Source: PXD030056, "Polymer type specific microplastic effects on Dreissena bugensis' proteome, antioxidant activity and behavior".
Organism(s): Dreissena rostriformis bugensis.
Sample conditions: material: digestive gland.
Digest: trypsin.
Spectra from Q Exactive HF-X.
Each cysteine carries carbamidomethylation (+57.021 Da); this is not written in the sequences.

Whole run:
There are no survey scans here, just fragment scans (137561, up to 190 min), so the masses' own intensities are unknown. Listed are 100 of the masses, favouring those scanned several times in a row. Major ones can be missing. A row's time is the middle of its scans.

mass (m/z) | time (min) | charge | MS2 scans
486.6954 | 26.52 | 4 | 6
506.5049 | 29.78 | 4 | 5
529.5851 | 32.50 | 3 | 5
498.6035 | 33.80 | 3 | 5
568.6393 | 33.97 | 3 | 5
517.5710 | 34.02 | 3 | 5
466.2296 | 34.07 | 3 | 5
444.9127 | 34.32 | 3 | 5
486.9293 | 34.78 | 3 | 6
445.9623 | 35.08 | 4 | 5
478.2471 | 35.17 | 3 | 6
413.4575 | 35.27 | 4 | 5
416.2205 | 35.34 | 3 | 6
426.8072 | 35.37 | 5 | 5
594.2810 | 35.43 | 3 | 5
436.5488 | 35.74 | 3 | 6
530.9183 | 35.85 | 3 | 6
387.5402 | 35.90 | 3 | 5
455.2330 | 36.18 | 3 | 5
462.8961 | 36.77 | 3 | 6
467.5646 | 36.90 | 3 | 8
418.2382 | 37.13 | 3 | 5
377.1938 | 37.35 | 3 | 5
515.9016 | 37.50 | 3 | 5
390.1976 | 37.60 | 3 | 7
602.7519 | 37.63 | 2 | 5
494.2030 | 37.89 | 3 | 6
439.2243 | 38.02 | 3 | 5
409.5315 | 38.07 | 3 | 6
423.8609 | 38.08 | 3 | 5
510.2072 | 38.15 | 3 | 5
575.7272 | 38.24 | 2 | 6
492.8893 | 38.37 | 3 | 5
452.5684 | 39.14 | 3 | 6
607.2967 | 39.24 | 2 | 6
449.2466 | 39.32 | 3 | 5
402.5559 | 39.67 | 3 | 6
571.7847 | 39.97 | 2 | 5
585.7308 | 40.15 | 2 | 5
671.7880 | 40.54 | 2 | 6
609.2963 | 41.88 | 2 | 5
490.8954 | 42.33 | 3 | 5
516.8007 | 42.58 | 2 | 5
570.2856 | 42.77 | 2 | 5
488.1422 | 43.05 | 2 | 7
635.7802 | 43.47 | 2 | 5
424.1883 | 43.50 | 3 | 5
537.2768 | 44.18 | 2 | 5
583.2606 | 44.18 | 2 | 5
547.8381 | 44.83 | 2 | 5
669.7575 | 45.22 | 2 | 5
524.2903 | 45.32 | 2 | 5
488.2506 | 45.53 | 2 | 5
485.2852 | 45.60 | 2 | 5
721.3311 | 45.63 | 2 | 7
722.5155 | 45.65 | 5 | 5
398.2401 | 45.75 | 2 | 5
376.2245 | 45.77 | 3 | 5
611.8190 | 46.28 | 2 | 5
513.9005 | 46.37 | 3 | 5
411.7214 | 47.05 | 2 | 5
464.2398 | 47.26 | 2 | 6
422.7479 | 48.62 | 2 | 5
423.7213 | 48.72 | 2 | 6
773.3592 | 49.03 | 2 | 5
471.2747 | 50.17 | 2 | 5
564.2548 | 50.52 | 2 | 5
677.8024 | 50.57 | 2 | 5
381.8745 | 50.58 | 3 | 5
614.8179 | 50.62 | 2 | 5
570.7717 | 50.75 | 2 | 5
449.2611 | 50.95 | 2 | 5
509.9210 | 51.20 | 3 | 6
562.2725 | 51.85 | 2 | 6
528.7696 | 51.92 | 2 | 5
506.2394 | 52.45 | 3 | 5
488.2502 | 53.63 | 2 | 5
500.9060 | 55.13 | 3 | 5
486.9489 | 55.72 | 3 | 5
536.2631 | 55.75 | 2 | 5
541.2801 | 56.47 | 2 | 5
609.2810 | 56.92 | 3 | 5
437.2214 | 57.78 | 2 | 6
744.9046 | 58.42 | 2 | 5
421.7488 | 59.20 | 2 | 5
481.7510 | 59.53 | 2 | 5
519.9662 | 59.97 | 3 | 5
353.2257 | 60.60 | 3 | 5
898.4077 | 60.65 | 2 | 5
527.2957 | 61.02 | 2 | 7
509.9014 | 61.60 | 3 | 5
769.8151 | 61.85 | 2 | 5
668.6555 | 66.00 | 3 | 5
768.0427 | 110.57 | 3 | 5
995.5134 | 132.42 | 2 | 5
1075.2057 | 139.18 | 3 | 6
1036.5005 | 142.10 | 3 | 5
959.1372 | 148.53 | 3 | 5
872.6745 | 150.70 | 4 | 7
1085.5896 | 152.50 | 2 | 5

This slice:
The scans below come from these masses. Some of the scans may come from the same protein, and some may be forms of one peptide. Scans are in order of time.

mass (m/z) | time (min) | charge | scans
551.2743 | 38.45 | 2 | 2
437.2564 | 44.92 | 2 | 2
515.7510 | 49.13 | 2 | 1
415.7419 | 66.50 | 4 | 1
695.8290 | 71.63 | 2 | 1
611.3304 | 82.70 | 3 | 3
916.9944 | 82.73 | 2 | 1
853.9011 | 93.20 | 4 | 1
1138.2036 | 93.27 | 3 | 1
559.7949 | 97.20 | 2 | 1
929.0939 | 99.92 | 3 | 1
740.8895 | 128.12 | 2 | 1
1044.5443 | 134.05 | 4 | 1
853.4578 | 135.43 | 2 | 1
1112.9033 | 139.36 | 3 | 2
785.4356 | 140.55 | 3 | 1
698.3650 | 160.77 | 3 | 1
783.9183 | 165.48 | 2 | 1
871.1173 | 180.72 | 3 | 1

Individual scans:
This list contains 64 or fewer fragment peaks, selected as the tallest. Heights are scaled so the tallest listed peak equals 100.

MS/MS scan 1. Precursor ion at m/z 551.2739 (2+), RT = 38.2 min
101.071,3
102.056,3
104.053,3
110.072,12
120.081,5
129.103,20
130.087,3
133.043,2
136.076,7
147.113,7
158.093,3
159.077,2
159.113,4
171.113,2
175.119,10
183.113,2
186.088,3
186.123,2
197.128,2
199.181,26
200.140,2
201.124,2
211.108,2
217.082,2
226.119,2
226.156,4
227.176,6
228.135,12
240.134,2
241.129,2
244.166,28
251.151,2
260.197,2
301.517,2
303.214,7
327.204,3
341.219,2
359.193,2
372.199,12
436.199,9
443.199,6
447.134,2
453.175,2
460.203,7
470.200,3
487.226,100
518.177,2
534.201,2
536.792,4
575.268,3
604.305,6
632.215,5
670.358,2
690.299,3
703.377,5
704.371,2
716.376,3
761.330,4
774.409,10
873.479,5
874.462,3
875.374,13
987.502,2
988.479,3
Ions assigned: 129.10 [y1-H2O], 130.09 [y1-NH3], 147.11 [y1], 199.18 [a2], 226.16 [y2-H2O], 227.18 [b2], 244.17 [y2], 341.22 [b3], 359.19 [y3], 447.13 [int. DTDD], 575.27 [y5], 690.30 [y6], 761.33 [y7], 875.37 [y8]
Best match: IINADTDDPK (99%)

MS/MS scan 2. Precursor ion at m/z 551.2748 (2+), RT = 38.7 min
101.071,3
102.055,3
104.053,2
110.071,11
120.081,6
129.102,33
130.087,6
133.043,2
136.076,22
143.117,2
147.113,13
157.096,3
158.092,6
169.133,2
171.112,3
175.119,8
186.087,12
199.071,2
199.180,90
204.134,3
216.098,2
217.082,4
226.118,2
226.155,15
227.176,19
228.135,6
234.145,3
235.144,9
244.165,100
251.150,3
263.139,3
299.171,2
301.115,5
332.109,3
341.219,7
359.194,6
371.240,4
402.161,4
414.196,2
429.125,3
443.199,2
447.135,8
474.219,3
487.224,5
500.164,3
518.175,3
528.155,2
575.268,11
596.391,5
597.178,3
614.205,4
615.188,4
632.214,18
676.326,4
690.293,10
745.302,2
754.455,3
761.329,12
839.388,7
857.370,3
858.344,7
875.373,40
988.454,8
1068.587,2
The same precursor as scan 1. Shared peaks include scan 1's b3, y1, y2, y3, y5, y6, y7 and y8.
Ions assigned: 129.10 [y1-H2O], 130.09 [y1-NH3], 147.11 [y1], 158.09 [int. NA-CO], 186.09 [int. NA], 199.07 [int. DT-H2O], 199.18 [a2], 217.08 [int. DT], 226.16 [y2-H2O], 227.18 [b2], 228.14 [int. IN], 244.17 [y2], 299.17 [int. INA], 301.12 [int. NAD], 332.11 [int. DTD], 341.22 [b3], 359.19 [y3], 402.16 [int. NADT], 414.20 [int. INAD], 447.14 [int. DTDD], 474.22 [y4], 575.27 [y5], 690.29 [y6], 761.33 [y7], 857.37 [y8-H2O], 858.34 [y8-NH3], 875.37 [y8], 988.45 [y9]
Best match: IINADTDDPK (99%)

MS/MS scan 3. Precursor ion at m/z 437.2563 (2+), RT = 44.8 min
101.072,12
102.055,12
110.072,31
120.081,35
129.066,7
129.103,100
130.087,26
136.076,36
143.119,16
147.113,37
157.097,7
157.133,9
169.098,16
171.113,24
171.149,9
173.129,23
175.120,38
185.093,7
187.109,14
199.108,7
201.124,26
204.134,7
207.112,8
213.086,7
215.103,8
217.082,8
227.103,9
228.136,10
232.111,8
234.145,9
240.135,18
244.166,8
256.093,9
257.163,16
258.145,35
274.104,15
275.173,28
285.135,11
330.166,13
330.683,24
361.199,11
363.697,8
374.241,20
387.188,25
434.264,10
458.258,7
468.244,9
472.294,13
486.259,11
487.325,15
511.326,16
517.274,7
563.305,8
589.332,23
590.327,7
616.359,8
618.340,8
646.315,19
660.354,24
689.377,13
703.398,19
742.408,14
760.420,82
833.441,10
Ions assigned: 101.07 [Q immonium], 102.06 [E immonium], 129.10 [y1-H2O], 130.09 [y1-NH3], 143.12 [a2], 147.11 [y1], 171.11 [b2], 240.14 [b3-H2O], 244.17 [y4++], 256.09 [int. GSE-H2O], 257.16 [y2-H2O], 258.15 [b3], 274.10 [int. GSE], 275.17 [y2], 330.17 [int. SEL], 374.24 [y3], 387.19 [b4], 487.33 [y4], 703.40 [y6], 742.41 [y7-H2O], 760.42 [y7]
Best match: IGSELVQK (99%)

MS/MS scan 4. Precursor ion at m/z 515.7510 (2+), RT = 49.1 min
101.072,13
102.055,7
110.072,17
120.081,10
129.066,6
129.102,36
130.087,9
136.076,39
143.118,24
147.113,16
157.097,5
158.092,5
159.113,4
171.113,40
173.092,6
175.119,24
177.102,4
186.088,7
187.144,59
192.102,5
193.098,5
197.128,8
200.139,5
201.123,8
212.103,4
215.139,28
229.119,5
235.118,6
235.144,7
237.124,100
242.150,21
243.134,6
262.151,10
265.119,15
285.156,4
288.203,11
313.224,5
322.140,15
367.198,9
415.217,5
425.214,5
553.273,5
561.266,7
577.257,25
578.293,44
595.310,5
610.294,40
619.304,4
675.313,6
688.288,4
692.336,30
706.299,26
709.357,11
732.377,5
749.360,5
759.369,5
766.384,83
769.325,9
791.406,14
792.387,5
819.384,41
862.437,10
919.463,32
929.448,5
Ions assigned: 101.07 [Q immonium], 136.08 [Y immonium], 158.09 [y1-NH3], 175.12 [y1], 237.12 [a2], 262.15 [y2], 265.12 [b2], 285.16 [int. VGQ], 322.14 [b3], 425.21 [y3], 553.27 [y4], 610.29 [y5], 692.34 [y6-NH3], 709.36 [y6], 749.36 [y7-NH3], 766.38 [y7], 929.45 [y8]
Best match: TYGVGQYSR (99%)

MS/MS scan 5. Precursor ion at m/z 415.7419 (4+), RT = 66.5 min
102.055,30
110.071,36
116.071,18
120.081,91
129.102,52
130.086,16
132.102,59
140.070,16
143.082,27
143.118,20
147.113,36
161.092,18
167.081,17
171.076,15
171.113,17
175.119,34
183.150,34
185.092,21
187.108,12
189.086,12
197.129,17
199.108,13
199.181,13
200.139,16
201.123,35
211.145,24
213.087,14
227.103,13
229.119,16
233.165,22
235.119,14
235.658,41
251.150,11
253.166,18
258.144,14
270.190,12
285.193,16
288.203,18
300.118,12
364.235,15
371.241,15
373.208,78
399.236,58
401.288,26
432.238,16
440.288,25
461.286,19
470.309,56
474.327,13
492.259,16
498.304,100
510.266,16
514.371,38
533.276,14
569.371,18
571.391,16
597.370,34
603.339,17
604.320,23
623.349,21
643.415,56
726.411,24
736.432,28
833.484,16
Ions assigned: 102.06 [E immonium], 110.07 [H immonium], 129.10 [y1-H2O], 130.09 [y1-NH3], 147.11 [y1], 187.11 [y3++], 253.17 [b2-NH3], 258.14 [y2-H2O], 270.19 [b2], 364.24 [int. LLH], 371.24 [a3], 373.21 [y3], 399.24 [b3], 461.29 [int. PLLH], 470.31 [a4], 492.26 [y4-H2O], 498.30 [b4], 510.27 [y4], 597.37 [b5], 623.35 [y5], 726.41 [b6], 736.43 [y6], 833.48 [y7]
Best match: LREVVETPLLHPEK (99%)

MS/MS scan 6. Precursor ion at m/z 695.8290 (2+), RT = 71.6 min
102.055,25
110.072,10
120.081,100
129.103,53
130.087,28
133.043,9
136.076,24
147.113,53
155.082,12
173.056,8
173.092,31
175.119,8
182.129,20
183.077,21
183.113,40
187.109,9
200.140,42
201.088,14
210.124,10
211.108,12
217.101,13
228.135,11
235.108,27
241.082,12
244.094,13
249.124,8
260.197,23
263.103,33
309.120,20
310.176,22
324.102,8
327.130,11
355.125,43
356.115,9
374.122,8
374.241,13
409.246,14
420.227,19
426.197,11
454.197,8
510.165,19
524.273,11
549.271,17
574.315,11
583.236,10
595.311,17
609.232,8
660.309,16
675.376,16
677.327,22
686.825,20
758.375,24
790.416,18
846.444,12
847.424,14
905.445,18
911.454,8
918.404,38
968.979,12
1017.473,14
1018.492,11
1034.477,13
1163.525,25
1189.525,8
Ions assigned: no ion series assigned
Best match: not identified

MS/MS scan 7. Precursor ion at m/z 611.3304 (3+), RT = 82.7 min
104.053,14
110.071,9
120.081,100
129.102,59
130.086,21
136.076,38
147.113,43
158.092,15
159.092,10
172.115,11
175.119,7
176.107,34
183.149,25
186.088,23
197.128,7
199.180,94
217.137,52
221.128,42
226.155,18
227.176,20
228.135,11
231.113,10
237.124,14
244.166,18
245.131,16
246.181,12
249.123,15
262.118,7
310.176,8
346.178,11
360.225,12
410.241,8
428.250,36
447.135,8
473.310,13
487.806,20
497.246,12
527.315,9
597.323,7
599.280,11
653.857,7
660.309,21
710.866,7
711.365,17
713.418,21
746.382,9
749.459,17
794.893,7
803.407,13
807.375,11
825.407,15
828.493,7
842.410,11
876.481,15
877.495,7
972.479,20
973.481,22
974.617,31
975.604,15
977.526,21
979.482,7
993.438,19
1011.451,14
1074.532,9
Compared with scan 2, this peptide measures about 730.43 Da heavier. Recurring here: scan 2's b2 and y1. Shifted by that mass: scan 2's y2 to 974.62 (y8 here).
Ions assigned: 129.10 [y1-H2O], 130.09 [y1-NH3], 136.08 [Y immonium], 147.11 [y1], 199.18 [a2], 227.18 [b2], 246.18 [y2], 360.23 [y3], 447.14 [int. DTDD], 473.31 [y4], 487.81 [y8++], 710.87 [y12++], 746.38 [y13++], 749.46 [y6], 794.89 [y14-NH3++], 803.41 [y14++], 974.62 [y8]
Best match: IINADTDDPKYIINVK (99%)

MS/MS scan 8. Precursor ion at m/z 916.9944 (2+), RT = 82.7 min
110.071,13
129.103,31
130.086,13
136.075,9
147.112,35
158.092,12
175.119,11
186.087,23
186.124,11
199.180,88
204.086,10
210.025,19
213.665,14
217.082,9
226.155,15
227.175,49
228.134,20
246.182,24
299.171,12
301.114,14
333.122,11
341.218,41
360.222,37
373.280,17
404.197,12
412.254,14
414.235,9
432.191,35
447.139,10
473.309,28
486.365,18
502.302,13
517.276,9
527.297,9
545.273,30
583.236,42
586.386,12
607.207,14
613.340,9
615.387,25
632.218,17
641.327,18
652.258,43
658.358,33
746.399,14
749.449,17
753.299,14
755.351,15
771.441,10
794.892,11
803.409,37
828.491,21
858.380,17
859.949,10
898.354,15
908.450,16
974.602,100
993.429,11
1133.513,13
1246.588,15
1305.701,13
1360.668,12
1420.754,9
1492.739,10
Ions assigned: 129.10 [y1-H2O], 130.09 [y1-NH3], 136.08 [Y immonium], 147.11 [y1], 158.09 [int. NA-CO], 186.09 [int. NA], 199.18 [a2], 217.08 [int. DT], 226.16 [int. PK], 227.18 [b2], 228.13 [int. IN], 246.18 [y2], 299.17 [int. INA], 301.11 [int. NAD], 341.22 [b3], 360.22 [y3], 412.25 [b4], 473.31 [y4], 502.30 [int. PKYI], 586.39 [y5], 615.39 [int. PKYII], 749.45 [y6], 794.89 [y14-NH3++], 803.41 [y14++], 858.38 [b8], 859.95 [y15++], 974.60 [y8], 1246.59 [b11], 1305.70 [y11]
Best match: IINADTDDPKYIINVK selected as M+1 (99%)

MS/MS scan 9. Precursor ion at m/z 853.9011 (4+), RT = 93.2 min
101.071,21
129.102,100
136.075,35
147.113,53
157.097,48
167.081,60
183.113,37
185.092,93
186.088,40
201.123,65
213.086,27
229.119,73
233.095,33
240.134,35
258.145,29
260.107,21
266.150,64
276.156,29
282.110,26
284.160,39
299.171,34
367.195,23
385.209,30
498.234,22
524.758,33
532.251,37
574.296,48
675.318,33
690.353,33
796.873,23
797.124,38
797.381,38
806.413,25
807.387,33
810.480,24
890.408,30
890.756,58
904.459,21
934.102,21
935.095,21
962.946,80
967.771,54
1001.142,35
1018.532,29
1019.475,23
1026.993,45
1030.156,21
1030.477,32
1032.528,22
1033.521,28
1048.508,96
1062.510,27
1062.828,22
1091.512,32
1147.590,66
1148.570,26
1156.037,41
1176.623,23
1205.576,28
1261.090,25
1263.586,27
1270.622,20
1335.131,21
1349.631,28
Ions assigned: 101.07 [Q immonium], 129.10 [y1-H2O], 136.08 [Y immonium], 147.11 [y1], 157.10 [int. VG], 167.08 [int. PS-H2O], 185.09 [int. PS], 201.12 [a2], 213.09 [int. DP], 229.12 [b2], 233.10 [int. TM], 258.15 [y2-H2O], 260.11 [int. MQ], 266.15 [int. PSV-H2O], 276.16 [y2], 284.16 [int. PSV], 385.21 [int. PSVT], 524.76 [y9++], 574.30 [y10++], 675.32 [y12++], 796.87 [y28++++], 797.12 [y28++++ M+1], 797.38 [y28++++ M+2], 807.39 [y14++], 890.41 [y23+++], 934.10 [y24+++], 962.95 [y17++], 967.77 [y25+++], 1026.99 [y18++], 1048.51 [y9], 1091.51 [y19++], 1147.59 [y10], 1156.04 [y20++], 1205.58 [y21++], 1261.09 [y22-NH3++], 1335.13 [y23++], 1349.63 [y12]
Best match: IDPSVTMMQVEEKPDVTYSDVGGCKEQIEK (99%)

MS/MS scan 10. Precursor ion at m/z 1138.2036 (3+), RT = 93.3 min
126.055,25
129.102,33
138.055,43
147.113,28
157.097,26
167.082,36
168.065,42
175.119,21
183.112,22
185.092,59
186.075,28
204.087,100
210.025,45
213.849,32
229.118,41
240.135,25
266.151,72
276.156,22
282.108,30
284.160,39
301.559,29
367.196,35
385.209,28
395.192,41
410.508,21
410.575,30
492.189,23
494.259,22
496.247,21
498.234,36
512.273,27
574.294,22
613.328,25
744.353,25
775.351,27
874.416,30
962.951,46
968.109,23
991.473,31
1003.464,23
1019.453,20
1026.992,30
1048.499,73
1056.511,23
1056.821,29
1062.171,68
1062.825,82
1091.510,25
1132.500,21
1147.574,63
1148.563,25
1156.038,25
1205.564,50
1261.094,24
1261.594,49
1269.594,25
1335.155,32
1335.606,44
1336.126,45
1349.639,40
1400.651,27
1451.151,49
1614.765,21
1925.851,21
The same neutral mass as scan 9, in a different charge state and at about the same time. Shared peaks include scan 9's y10, y10++, y12, y17++, y18++, y19++, y20++ and y21++.
Ions assigned: 129.10 [y1-H2O], 147.11 [y1], 229.12 [b2], 266.15 [int. PSV-H2O], 276.16 [y2], 284.16 [int. PSV], 385.21 [int. PSVT], 395.19 [b4-H2O], 494.26 [b5-H2O], 496.25 [y8++], 512.27 [b5], 574.29 [y10++], 613.33 [b6], 744.35 [b7], 962.95 [y17++], 991.47 [y8], 1003.46 [b9], 1026.99 [y18++], 1048.50 [y9], 1062.17 [y28+++], 1091.51 [y19++], 1147.57 [y10], 1156.04 [y20++], 1205.56 [y21++], 1261.09 [y22-NH3++], 1261.59 [y22-NH3++ M+1], 1269.59 [y22++], 1349.64 [y12], 1400.65 [y24++], 1451.15 [y25++]
Best match: IDPSVTMMQVEEKPDVTYSDVGGCKEQIEK (99%)

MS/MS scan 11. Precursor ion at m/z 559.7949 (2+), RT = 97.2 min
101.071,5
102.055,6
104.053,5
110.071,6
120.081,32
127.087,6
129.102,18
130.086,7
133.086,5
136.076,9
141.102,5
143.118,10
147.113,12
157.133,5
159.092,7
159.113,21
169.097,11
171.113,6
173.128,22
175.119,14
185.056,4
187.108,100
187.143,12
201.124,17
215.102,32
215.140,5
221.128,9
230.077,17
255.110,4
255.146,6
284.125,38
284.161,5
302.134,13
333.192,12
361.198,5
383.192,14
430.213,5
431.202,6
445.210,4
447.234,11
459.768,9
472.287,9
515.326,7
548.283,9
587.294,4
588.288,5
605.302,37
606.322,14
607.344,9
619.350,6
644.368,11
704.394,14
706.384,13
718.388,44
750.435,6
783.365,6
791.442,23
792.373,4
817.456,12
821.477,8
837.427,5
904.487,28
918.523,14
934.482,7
Ions assigned: 129.10 [y1-H2O], 130.09 [y1-NH3], 143.12 [int. LG-CO], 147.11 [y1], 159.09 [W immonium], 171.11 [int. LG], 187.11 [a2], 215.10 [b2], 284.13 [b3-H2O], 302.13 [b3], 333.19 [y2], 383.19 [b4-H2O], 430.21 [y3-NH3], 447.23 [y3], 548.28 [y4], 587.29 [y5-H2O], 605.30 [y5], 718.39 [y6], 817.46 [y7], 904.49 [y8]
Best match: DVSVLGTNWK (99%)

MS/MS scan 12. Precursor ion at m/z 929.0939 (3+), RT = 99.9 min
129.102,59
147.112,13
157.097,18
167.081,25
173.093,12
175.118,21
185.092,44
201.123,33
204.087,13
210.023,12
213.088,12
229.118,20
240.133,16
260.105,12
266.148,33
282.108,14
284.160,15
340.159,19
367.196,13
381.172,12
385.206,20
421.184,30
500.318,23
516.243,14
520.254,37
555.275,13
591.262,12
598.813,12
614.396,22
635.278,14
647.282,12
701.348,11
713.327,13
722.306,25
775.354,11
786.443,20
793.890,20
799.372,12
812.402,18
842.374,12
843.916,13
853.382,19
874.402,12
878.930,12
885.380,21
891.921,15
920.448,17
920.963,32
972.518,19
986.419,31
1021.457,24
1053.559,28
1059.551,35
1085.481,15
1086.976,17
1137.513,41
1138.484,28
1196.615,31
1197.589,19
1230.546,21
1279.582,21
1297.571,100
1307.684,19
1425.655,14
Compared with scan 9, this peptide measures about 627.32 Da lighter. Shared peaks include that scan's b2 and y1. Shifted by that mass, divided by the ion's charge: that scan's y9 to 421.18 (y4 here), y12 to 722.31 (y7 here), y18++ to 713.33 (y13++ here), y20++ to 842.37 (y15++ here), y21++ to 891.92 (y16++ here).
Ions assigned: 129.10 [y1-H2O], 147.11 [y1], 201.12 [a2], 229.12 [b2], 266.15 [int. PSV-H2O], 284.16 [int. PSV], 385.21 [int. PSVT], 421.18 [y4], 516.24 [int. PSVTM], 520.25 [y5], 635.28 [y6], 647.28 [int. PSVTMM], 713.33 [y13++], 722.31 [y7], 842.37 [y15++], 885.38 [y8], 891.92 [y16++], 986.42 [y9], 1021.46 [y18++], 1085.48 [y10], 1086.98 [y19++], 1137.51 [y20++], 1230.55 [y22++], 1279.58 [y12-H2O], 1297.57 [y12], 1425.66 [y13]
Best match: IDPSVTMMQVEEKPDVTYSDVGGCK (99%)

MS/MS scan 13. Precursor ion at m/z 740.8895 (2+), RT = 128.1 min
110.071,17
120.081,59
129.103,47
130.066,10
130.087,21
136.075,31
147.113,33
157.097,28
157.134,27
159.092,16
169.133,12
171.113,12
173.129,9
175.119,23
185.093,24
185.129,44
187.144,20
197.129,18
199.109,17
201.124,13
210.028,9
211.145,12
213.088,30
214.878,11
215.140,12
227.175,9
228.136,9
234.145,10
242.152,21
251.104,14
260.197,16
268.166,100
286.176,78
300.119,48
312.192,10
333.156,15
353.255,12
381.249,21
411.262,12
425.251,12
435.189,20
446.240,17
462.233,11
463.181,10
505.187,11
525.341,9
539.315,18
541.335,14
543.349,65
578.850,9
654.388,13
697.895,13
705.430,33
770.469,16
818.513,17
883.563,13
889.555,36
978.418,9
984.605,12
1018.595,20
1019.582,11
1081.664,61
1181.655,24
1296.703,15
Ions assigned: 120.08 [F immonium], 129.10 [y1-H2O], 130.09 [y1-NH3], 136.08 [Y immonium], 147.11 [y1], 157.10 [a2], 185.09 [b2], 242.15 [int. ALG], 260.20 [y2], 300.12 [b3], 333.16 [int. GFQ], 435.19 [a4], 446.24 [int. LGFQ], 463.18 [b4], 705.43 [y6], 818.51 [y7], 889.56 [y8], 1018.60 [y9], 1181.66 [y10]
Best match: SPDYEALGFQLIK (99%)

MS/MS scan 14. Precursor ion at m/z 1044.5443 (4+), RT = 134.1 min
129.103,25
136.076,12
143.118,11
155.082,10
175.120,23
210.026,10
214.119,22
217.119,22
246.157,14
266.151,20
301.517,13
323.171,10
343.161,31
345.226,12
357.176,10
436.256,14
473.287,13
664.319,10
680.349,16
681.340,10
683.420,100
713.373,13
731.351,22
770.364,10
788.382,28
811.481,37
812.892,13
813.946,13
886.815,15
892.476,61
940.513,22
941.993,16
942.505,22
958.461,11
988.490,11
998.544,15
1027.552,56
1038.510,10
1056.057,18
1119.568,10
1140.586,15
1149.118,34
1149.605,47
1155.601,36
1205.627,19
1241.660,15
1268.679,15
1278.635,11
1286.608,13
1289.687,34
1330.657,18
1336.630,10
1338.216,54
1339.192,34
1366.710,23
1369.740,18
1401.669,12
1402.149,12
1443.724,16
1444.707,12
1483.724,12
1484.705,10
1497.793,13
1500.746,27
Ions assigned: 155.08 [int. GP], 175.12 [y1], 214.12 [b2], 246.16 [y2], 266.15 [int. PPA], 323.17 [int. GPPA], 343.16 [b3], 345.23 [y3], 357.18 [int. NEL], 473.29 [y4], 683.42 [y6], 713.37 [b7], 811.48 [y7], 892.48 [y24+++], 940.51 [y8], 941.99 [y17++], 998.54 [y18++], 1027.55 [y9], 1056.06 [y19++], 1140.59 [y20-NH3++], 1149.12 [y20++], 1155.60 [y10], 1205.63 [y21++], 1268.68 [y11], 1289.69 [y23++], 1330.66 [b13], 1338.22 [y24++], 1366.71 [y25++], 1369.74 [y12], 1443.72 [b14], 1483.72 [b15-NH3], 1497.79 [y13], 1500.75 [b15]
Best match: VNELSGIKESDTGLGPPALWDLAADKQTLQSEQPLQVAR (99%)

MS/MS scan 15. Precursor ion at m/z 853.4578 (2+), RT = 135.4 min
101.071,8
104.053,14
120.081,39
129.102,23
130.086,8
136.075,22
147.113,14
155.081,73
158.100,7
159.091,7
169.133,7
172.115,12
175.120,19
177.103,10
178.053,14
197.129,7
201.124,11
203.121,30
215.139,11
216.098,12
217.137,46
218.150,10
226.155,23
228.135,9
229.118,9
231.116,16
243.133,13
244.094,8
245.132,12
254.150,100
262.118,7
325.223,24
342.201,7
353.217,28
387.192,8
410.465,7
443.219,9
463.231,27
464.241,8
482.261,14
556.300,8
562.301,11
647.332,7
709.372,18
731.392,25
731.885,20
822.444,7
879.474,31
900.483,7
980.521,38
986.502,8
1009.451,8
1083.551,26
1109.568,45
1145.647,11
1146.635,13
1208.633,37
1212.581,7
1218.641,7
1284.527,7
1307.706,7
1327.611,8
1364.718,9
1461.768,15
Ions assigned: 104.05 [M immonium], 120.08 [F immonium], 129.10 [y1-H2O], 130.09 [y1-NH3], 147.11 [y1], 201.12 [y2-NH3], 217.14 [a2], 218.15 [y2], 245.13 [b2], 254.15 [int. PGV], 353.22 [int. PGVV], 463.23 [y4], 482.26 [int. PGVVE], 562.30 [y5], 709.37 [y6], 731.39 [y14++], 822.44 [y7], 879.47 [y8], 980.52 [y9], 1109.57 [y10], 1208.63 [y11], 1307.71 [y12], 1364.72 [y13], 1461.77 [y14]
Best match: MIPGVVETGLFVNMAK (99%)

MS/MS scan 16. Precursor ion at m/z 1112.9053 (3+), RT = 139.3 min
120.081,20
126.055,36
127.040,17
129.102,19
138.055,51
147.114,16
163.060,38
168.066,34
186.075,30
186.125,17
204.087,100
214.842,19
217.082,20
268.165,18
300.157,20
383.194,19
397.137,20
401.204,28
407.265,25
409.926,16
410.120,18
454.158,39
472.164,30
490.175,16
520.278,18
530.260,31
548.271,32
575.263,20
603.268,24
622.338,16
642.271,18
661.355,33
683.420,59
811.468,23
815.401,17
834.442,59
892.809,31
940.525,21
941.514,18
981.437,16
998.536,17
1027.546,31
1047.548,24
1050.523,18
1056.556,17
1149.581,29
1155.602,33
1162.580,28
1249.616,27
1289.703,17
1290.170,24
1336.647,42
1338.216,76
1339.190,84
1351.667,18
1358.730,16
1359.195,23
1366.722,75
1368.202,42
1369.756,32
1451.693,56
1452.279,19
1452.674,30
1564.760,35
Ions assigned: 217.08 [b2], 268.17 [int. LGP], 300.16 [int. DLA], 472.16 [b5-H2O], 490.18 [b5], 575.26 [a6], 603.27 [b6], 642.27 [b7-H2O], 683.42 [y6], 811.47 [y7], 940.53 [y8], 998.54 [y18++], 1027.55 [y9], 1047.55 [y19-NH3++], 1155.60 [y10], 1289.70 [y23++], 1338.22 [y24++], 1366.72 [y25++], 1369.76 [y12], 1452.67 [b14]
Best match: ESDTGLGPPALWDLAADKQTLQSEQPLQVAR selected as M+2 (90%)

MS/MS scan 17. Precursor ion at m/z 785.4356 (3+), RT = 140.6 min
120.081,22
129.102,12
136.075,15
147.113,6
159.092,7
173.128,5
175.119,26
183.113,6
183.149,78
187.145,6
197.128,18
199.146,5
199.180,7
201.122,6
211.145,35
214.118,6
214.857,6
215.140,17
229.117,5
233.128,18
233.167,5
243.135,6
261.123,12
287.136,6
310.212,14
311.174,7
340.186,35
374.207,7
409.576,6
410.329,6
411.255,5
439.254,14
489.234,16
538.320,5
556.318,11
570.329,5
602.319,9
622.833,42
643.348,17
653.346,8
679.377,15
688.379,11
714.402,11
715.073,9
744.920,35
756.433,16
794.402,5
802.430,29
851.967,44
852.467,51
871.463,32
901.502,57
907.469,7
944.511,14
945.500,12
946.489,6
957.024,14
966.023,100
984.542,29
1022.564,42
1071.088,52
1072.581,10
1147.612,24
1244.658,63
Ions assigned: 136.08 [Y immonium], 175.12 [y1], 214.12 [b3], 287.14 [y2-NH3], 310.21 [int. VPI], 311.17 [b4], 340.19 [int. PIE], 439.25 [int. VPIE], 538.32 [int. PIEVV], 653.35 [int. PIEVVD], 679.38 [y11-H2O++], 688.38 [y11++], 744.92 [y12++], 802.43 [y13++], 851.97 [y14++], 852.47 [y14++ M+1], 871.46 [y7-NH3], 901.50 [y15++], 957.02 [y16-H2O++], 966.02 [y16++], 1022.56 [y17++], 1071.09 [y18++]
Best match: GGVPIEVVDLAYRPVMLQLER (90%)

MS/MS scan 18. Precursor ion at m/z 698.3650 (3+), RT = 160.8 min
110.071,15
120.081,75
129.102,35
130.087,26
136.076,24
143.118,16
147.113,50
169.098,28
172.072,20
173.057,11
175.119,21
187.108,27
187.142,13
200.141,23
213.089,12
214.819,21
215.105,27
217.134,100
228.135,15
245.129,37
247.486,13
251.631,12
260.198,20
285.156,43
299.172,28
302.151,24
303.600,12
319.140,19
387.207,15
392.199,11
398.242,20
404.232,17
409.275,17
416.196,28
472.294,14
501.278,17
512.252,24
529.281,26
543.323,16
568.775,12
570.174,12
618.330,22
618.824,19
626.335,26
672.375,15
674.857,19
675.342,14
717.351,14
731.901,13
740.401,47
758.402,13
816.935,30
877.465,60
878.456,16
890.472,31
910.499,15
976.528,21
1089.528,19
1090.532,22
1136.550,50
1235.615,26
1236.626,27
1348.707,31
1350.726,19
Ions assigned: 110.07 [H immonium], 120.08 [F immonium], 129.10 [y1-H2O], 130.09 [y1-NH3], 147.11 [y1], 187.11 [a2], 215.11 [b2], 260.20 [y2], 285.16 [int. GNI], 302.15 [int. PFG], 319.14 [int. FGN], 398.24 [int. GNIL], 416.20 [int. PFGN], 529.28 [int. PFGNI], 568.78 [y9++], 626.34 [y16+++], 674.86 [y11++], 740.40 [y6], 816.94 [y14++], 877.47 [y7], 890.47 [y15++], 976.53 [y8], 1136.55 [y9], 1235.62 [y10], 1236.63 [y10 M+1], 1348.71 [y11]
Best match: VDPFGNILVCVHGFEFLK selected as M+2 (99%)

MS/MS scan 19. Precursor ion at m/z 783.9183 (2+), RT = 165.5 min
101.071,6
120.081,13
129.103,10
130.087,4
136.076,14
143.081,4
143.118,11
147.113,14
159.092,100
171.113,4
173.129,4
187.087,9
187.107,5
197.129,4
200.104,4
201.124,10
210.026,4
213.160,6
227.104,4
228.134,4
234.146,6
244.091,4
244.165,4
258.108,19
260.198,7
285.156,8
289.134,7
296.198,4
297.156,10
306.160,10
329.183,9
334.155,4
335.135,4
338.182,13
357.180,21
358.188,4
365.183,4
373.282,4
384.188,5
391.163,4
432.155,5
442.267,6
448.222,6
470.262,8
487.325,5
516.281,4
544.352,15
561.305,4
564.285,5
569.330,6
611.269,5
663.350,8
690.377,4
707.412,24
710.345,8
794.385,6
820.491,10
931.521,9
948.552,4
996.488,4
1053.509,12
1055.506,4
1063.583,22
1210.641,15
Ions assigned: 101.07 [Q immonium], 120.08 [F immonium], 129.10 [y1-H2O], 130.09 [y1-NH3], 136.08 [Y immonium], 143.12 [a2], 147.11 [y1], 159.09 [W immonium], 171.11 [b2], 228.13 [int. NL], 244.09 [int. DQ], 260.20 [y2], 285.16 [int. GNL], 306.16 [int. WF-CO], 334.16 [int. WF], 335.14 [int. YGN], 357.18 [int. DQL], 373.28 [y3], 391.16 [int. FDQ], 448.22 [int. LYGN], 487.33 [y4], 544.35 [y5], 690.38 [y6-NH3], 707.41 [y6], 820.49 [y7], 931.52 [y8-NH3], 948.55 [y8], 1063.58 [y9], 1210.64 [y10]
Best match: GLWFDQLYGNLLK (99%)

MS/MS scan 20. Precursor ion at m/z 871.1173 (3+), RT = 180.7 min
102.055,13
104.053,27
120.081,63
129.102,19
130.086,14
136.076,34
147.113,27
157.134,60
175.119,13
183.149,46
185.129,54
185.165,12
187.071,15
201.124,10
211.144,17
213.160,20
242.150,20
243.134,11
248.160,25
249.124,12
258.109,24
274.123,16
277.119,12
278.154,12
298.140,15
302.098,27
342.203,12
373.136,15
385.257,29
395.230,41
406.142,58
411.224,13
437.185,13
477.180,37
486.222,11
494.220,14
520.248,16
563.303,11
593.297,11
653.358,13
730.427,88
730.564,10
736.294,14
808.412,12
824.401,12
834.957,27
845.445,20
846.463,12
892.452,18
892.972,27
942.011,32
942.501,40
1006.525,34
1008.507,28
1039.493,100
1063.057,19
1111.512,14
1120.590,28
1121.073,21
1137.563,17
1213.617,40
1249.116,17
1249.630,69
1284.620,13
Ions assigned: 102.06 [E immonium], 120.08 [F immonium], 136.08 [Y immonium], 175.12 [y1], 185.17 [a2], 213.16 [b2], 298.14 [int. PEA], 342.20 [b3], 385.26 [y3], 411.22 [int. PEAL], 730.43 [y6], 845.45 [y7], 1008.51 [y8], 1137.56 [y9], 1249.63 [y21++], 1284.62 [y10]
Best match: LVEIGYPEALLEFEYDPTFPIR (90%)

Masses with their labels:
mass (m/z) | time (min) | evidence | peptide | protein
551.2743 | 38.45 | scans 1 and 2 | IINADTDDPK | 26S protease regulatory subunit 7 (A0A9D4GS93)
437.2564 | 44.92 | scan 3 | IGSELVQK | 26S protease regulatory subunit 7 (A0A9D4GS93)
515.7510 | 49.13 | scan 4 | TYGVGQYSR | 26S protease regulatory subunit 7 (A0A9D4GS93)
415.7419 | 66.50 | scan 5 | LREVVETPLLHPEK | 26S protease regulatory subunit 7 (A0A9D4GS93)
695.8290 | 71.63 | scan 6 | unknown | -
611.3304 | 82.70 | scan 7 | IINADTDDPKYIINVK | 26S protease regulatory subunit 7 (A0A9D4GS93)
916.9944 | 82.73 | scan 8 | IINADTDDPKYIINVK selected as M+1 | 26S protease regulatory subunit 7 (A0A9D4GS93)
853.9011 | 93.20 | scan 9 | IDPSVTMMQVEEKPDVTYSDVGGCKEQIEK | 26S protease regulatory subunit 7 (A0A9D4GS93)
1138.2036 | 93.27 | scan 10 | IDPSVTMMQVEEKPDVTYSDVGGCKEQIEK | 26S protease regulatory subunit 7 (A0A9D4GS93)
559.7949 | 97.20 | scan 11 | DVSVLGTNWK | ribose-5-phosphate isomerase (A0A9D4IQ37)
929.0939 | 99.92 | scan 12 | IDPSVTMMQVEEKPDVTYSDVGGCK | 26S protease regulatory subunit 7 (A0A9D4GS93)
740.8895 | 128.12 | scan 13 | SPDYEALGFQLIK | Cytosolic purine 5'-nucleotidase (A0A9D4ITP3)
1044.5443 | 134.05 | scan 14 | VNELSGIKESDTGLGPPALWDLAADKQTLQSEQPLQVAR | 26S protease regulatory subunit 7 (A0A9D4GS93)
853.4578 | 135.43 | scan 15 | MIPGVVETGLFVNMAK | ribose-5-phosphate isomerase (A0A9D4IQ37)
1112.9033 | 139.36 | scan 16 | ESDTGLGPPALWDLAADKQTLQSEQPLQVAR selected as M+2 | 26S protease regulatory subunit 7 (A0A9D4GS93)
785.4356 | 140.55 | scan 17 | GGVPIEVVDLAYRPVMLQLER | ribose-5-phosphate isomerase (A0A9D4IQ37)
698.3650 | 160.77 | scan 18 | VDPFGNILVCVHGFEFLK selected as M+2 | Cytosolic purine 5'-nucleotidase (A0A9D4ITP3)
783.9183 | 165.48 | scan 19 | GLWFDQLYGNLLK | Cytosolic purine 5'-nucleotidase (A0A9D4ITP3)
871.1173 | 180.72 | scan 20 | LVEIGYPEALLEFEYDPTFPIR | Cytosolic purine 5'-nucleotidase (A0A9D4ITP3)

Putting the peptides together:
- Scans 1, 2, 3, 4, 5, 7, 8, 9, 10, 12, 14 and 16: 9 peptides of 26S protease regulatory subunit 7 (DPMN_124192, A0A9D4GS93, Dreissena polymorpha). These scans cover residues 35-43, 59-97, 101-116, 157-200 and 241-248 of its 252 residues.
- Scans 11, 15 and 17: 3 peptides of ribose-5-phosphate isomerase (DPMN_160412, A0A9D4IQ37, Dreissena polymorpha). These scans cover residues 15-45 and 91-106 of its 125 residues.
- Scans 13, 18, 19 and 20: 4 peptides of Cytosolic purine 5'-nucleotidase (DPMN_164381, A0A9D4ITP3, Dreissena polymorpha). These scans cover residues 65-77 and 80-132 of its 133 residues.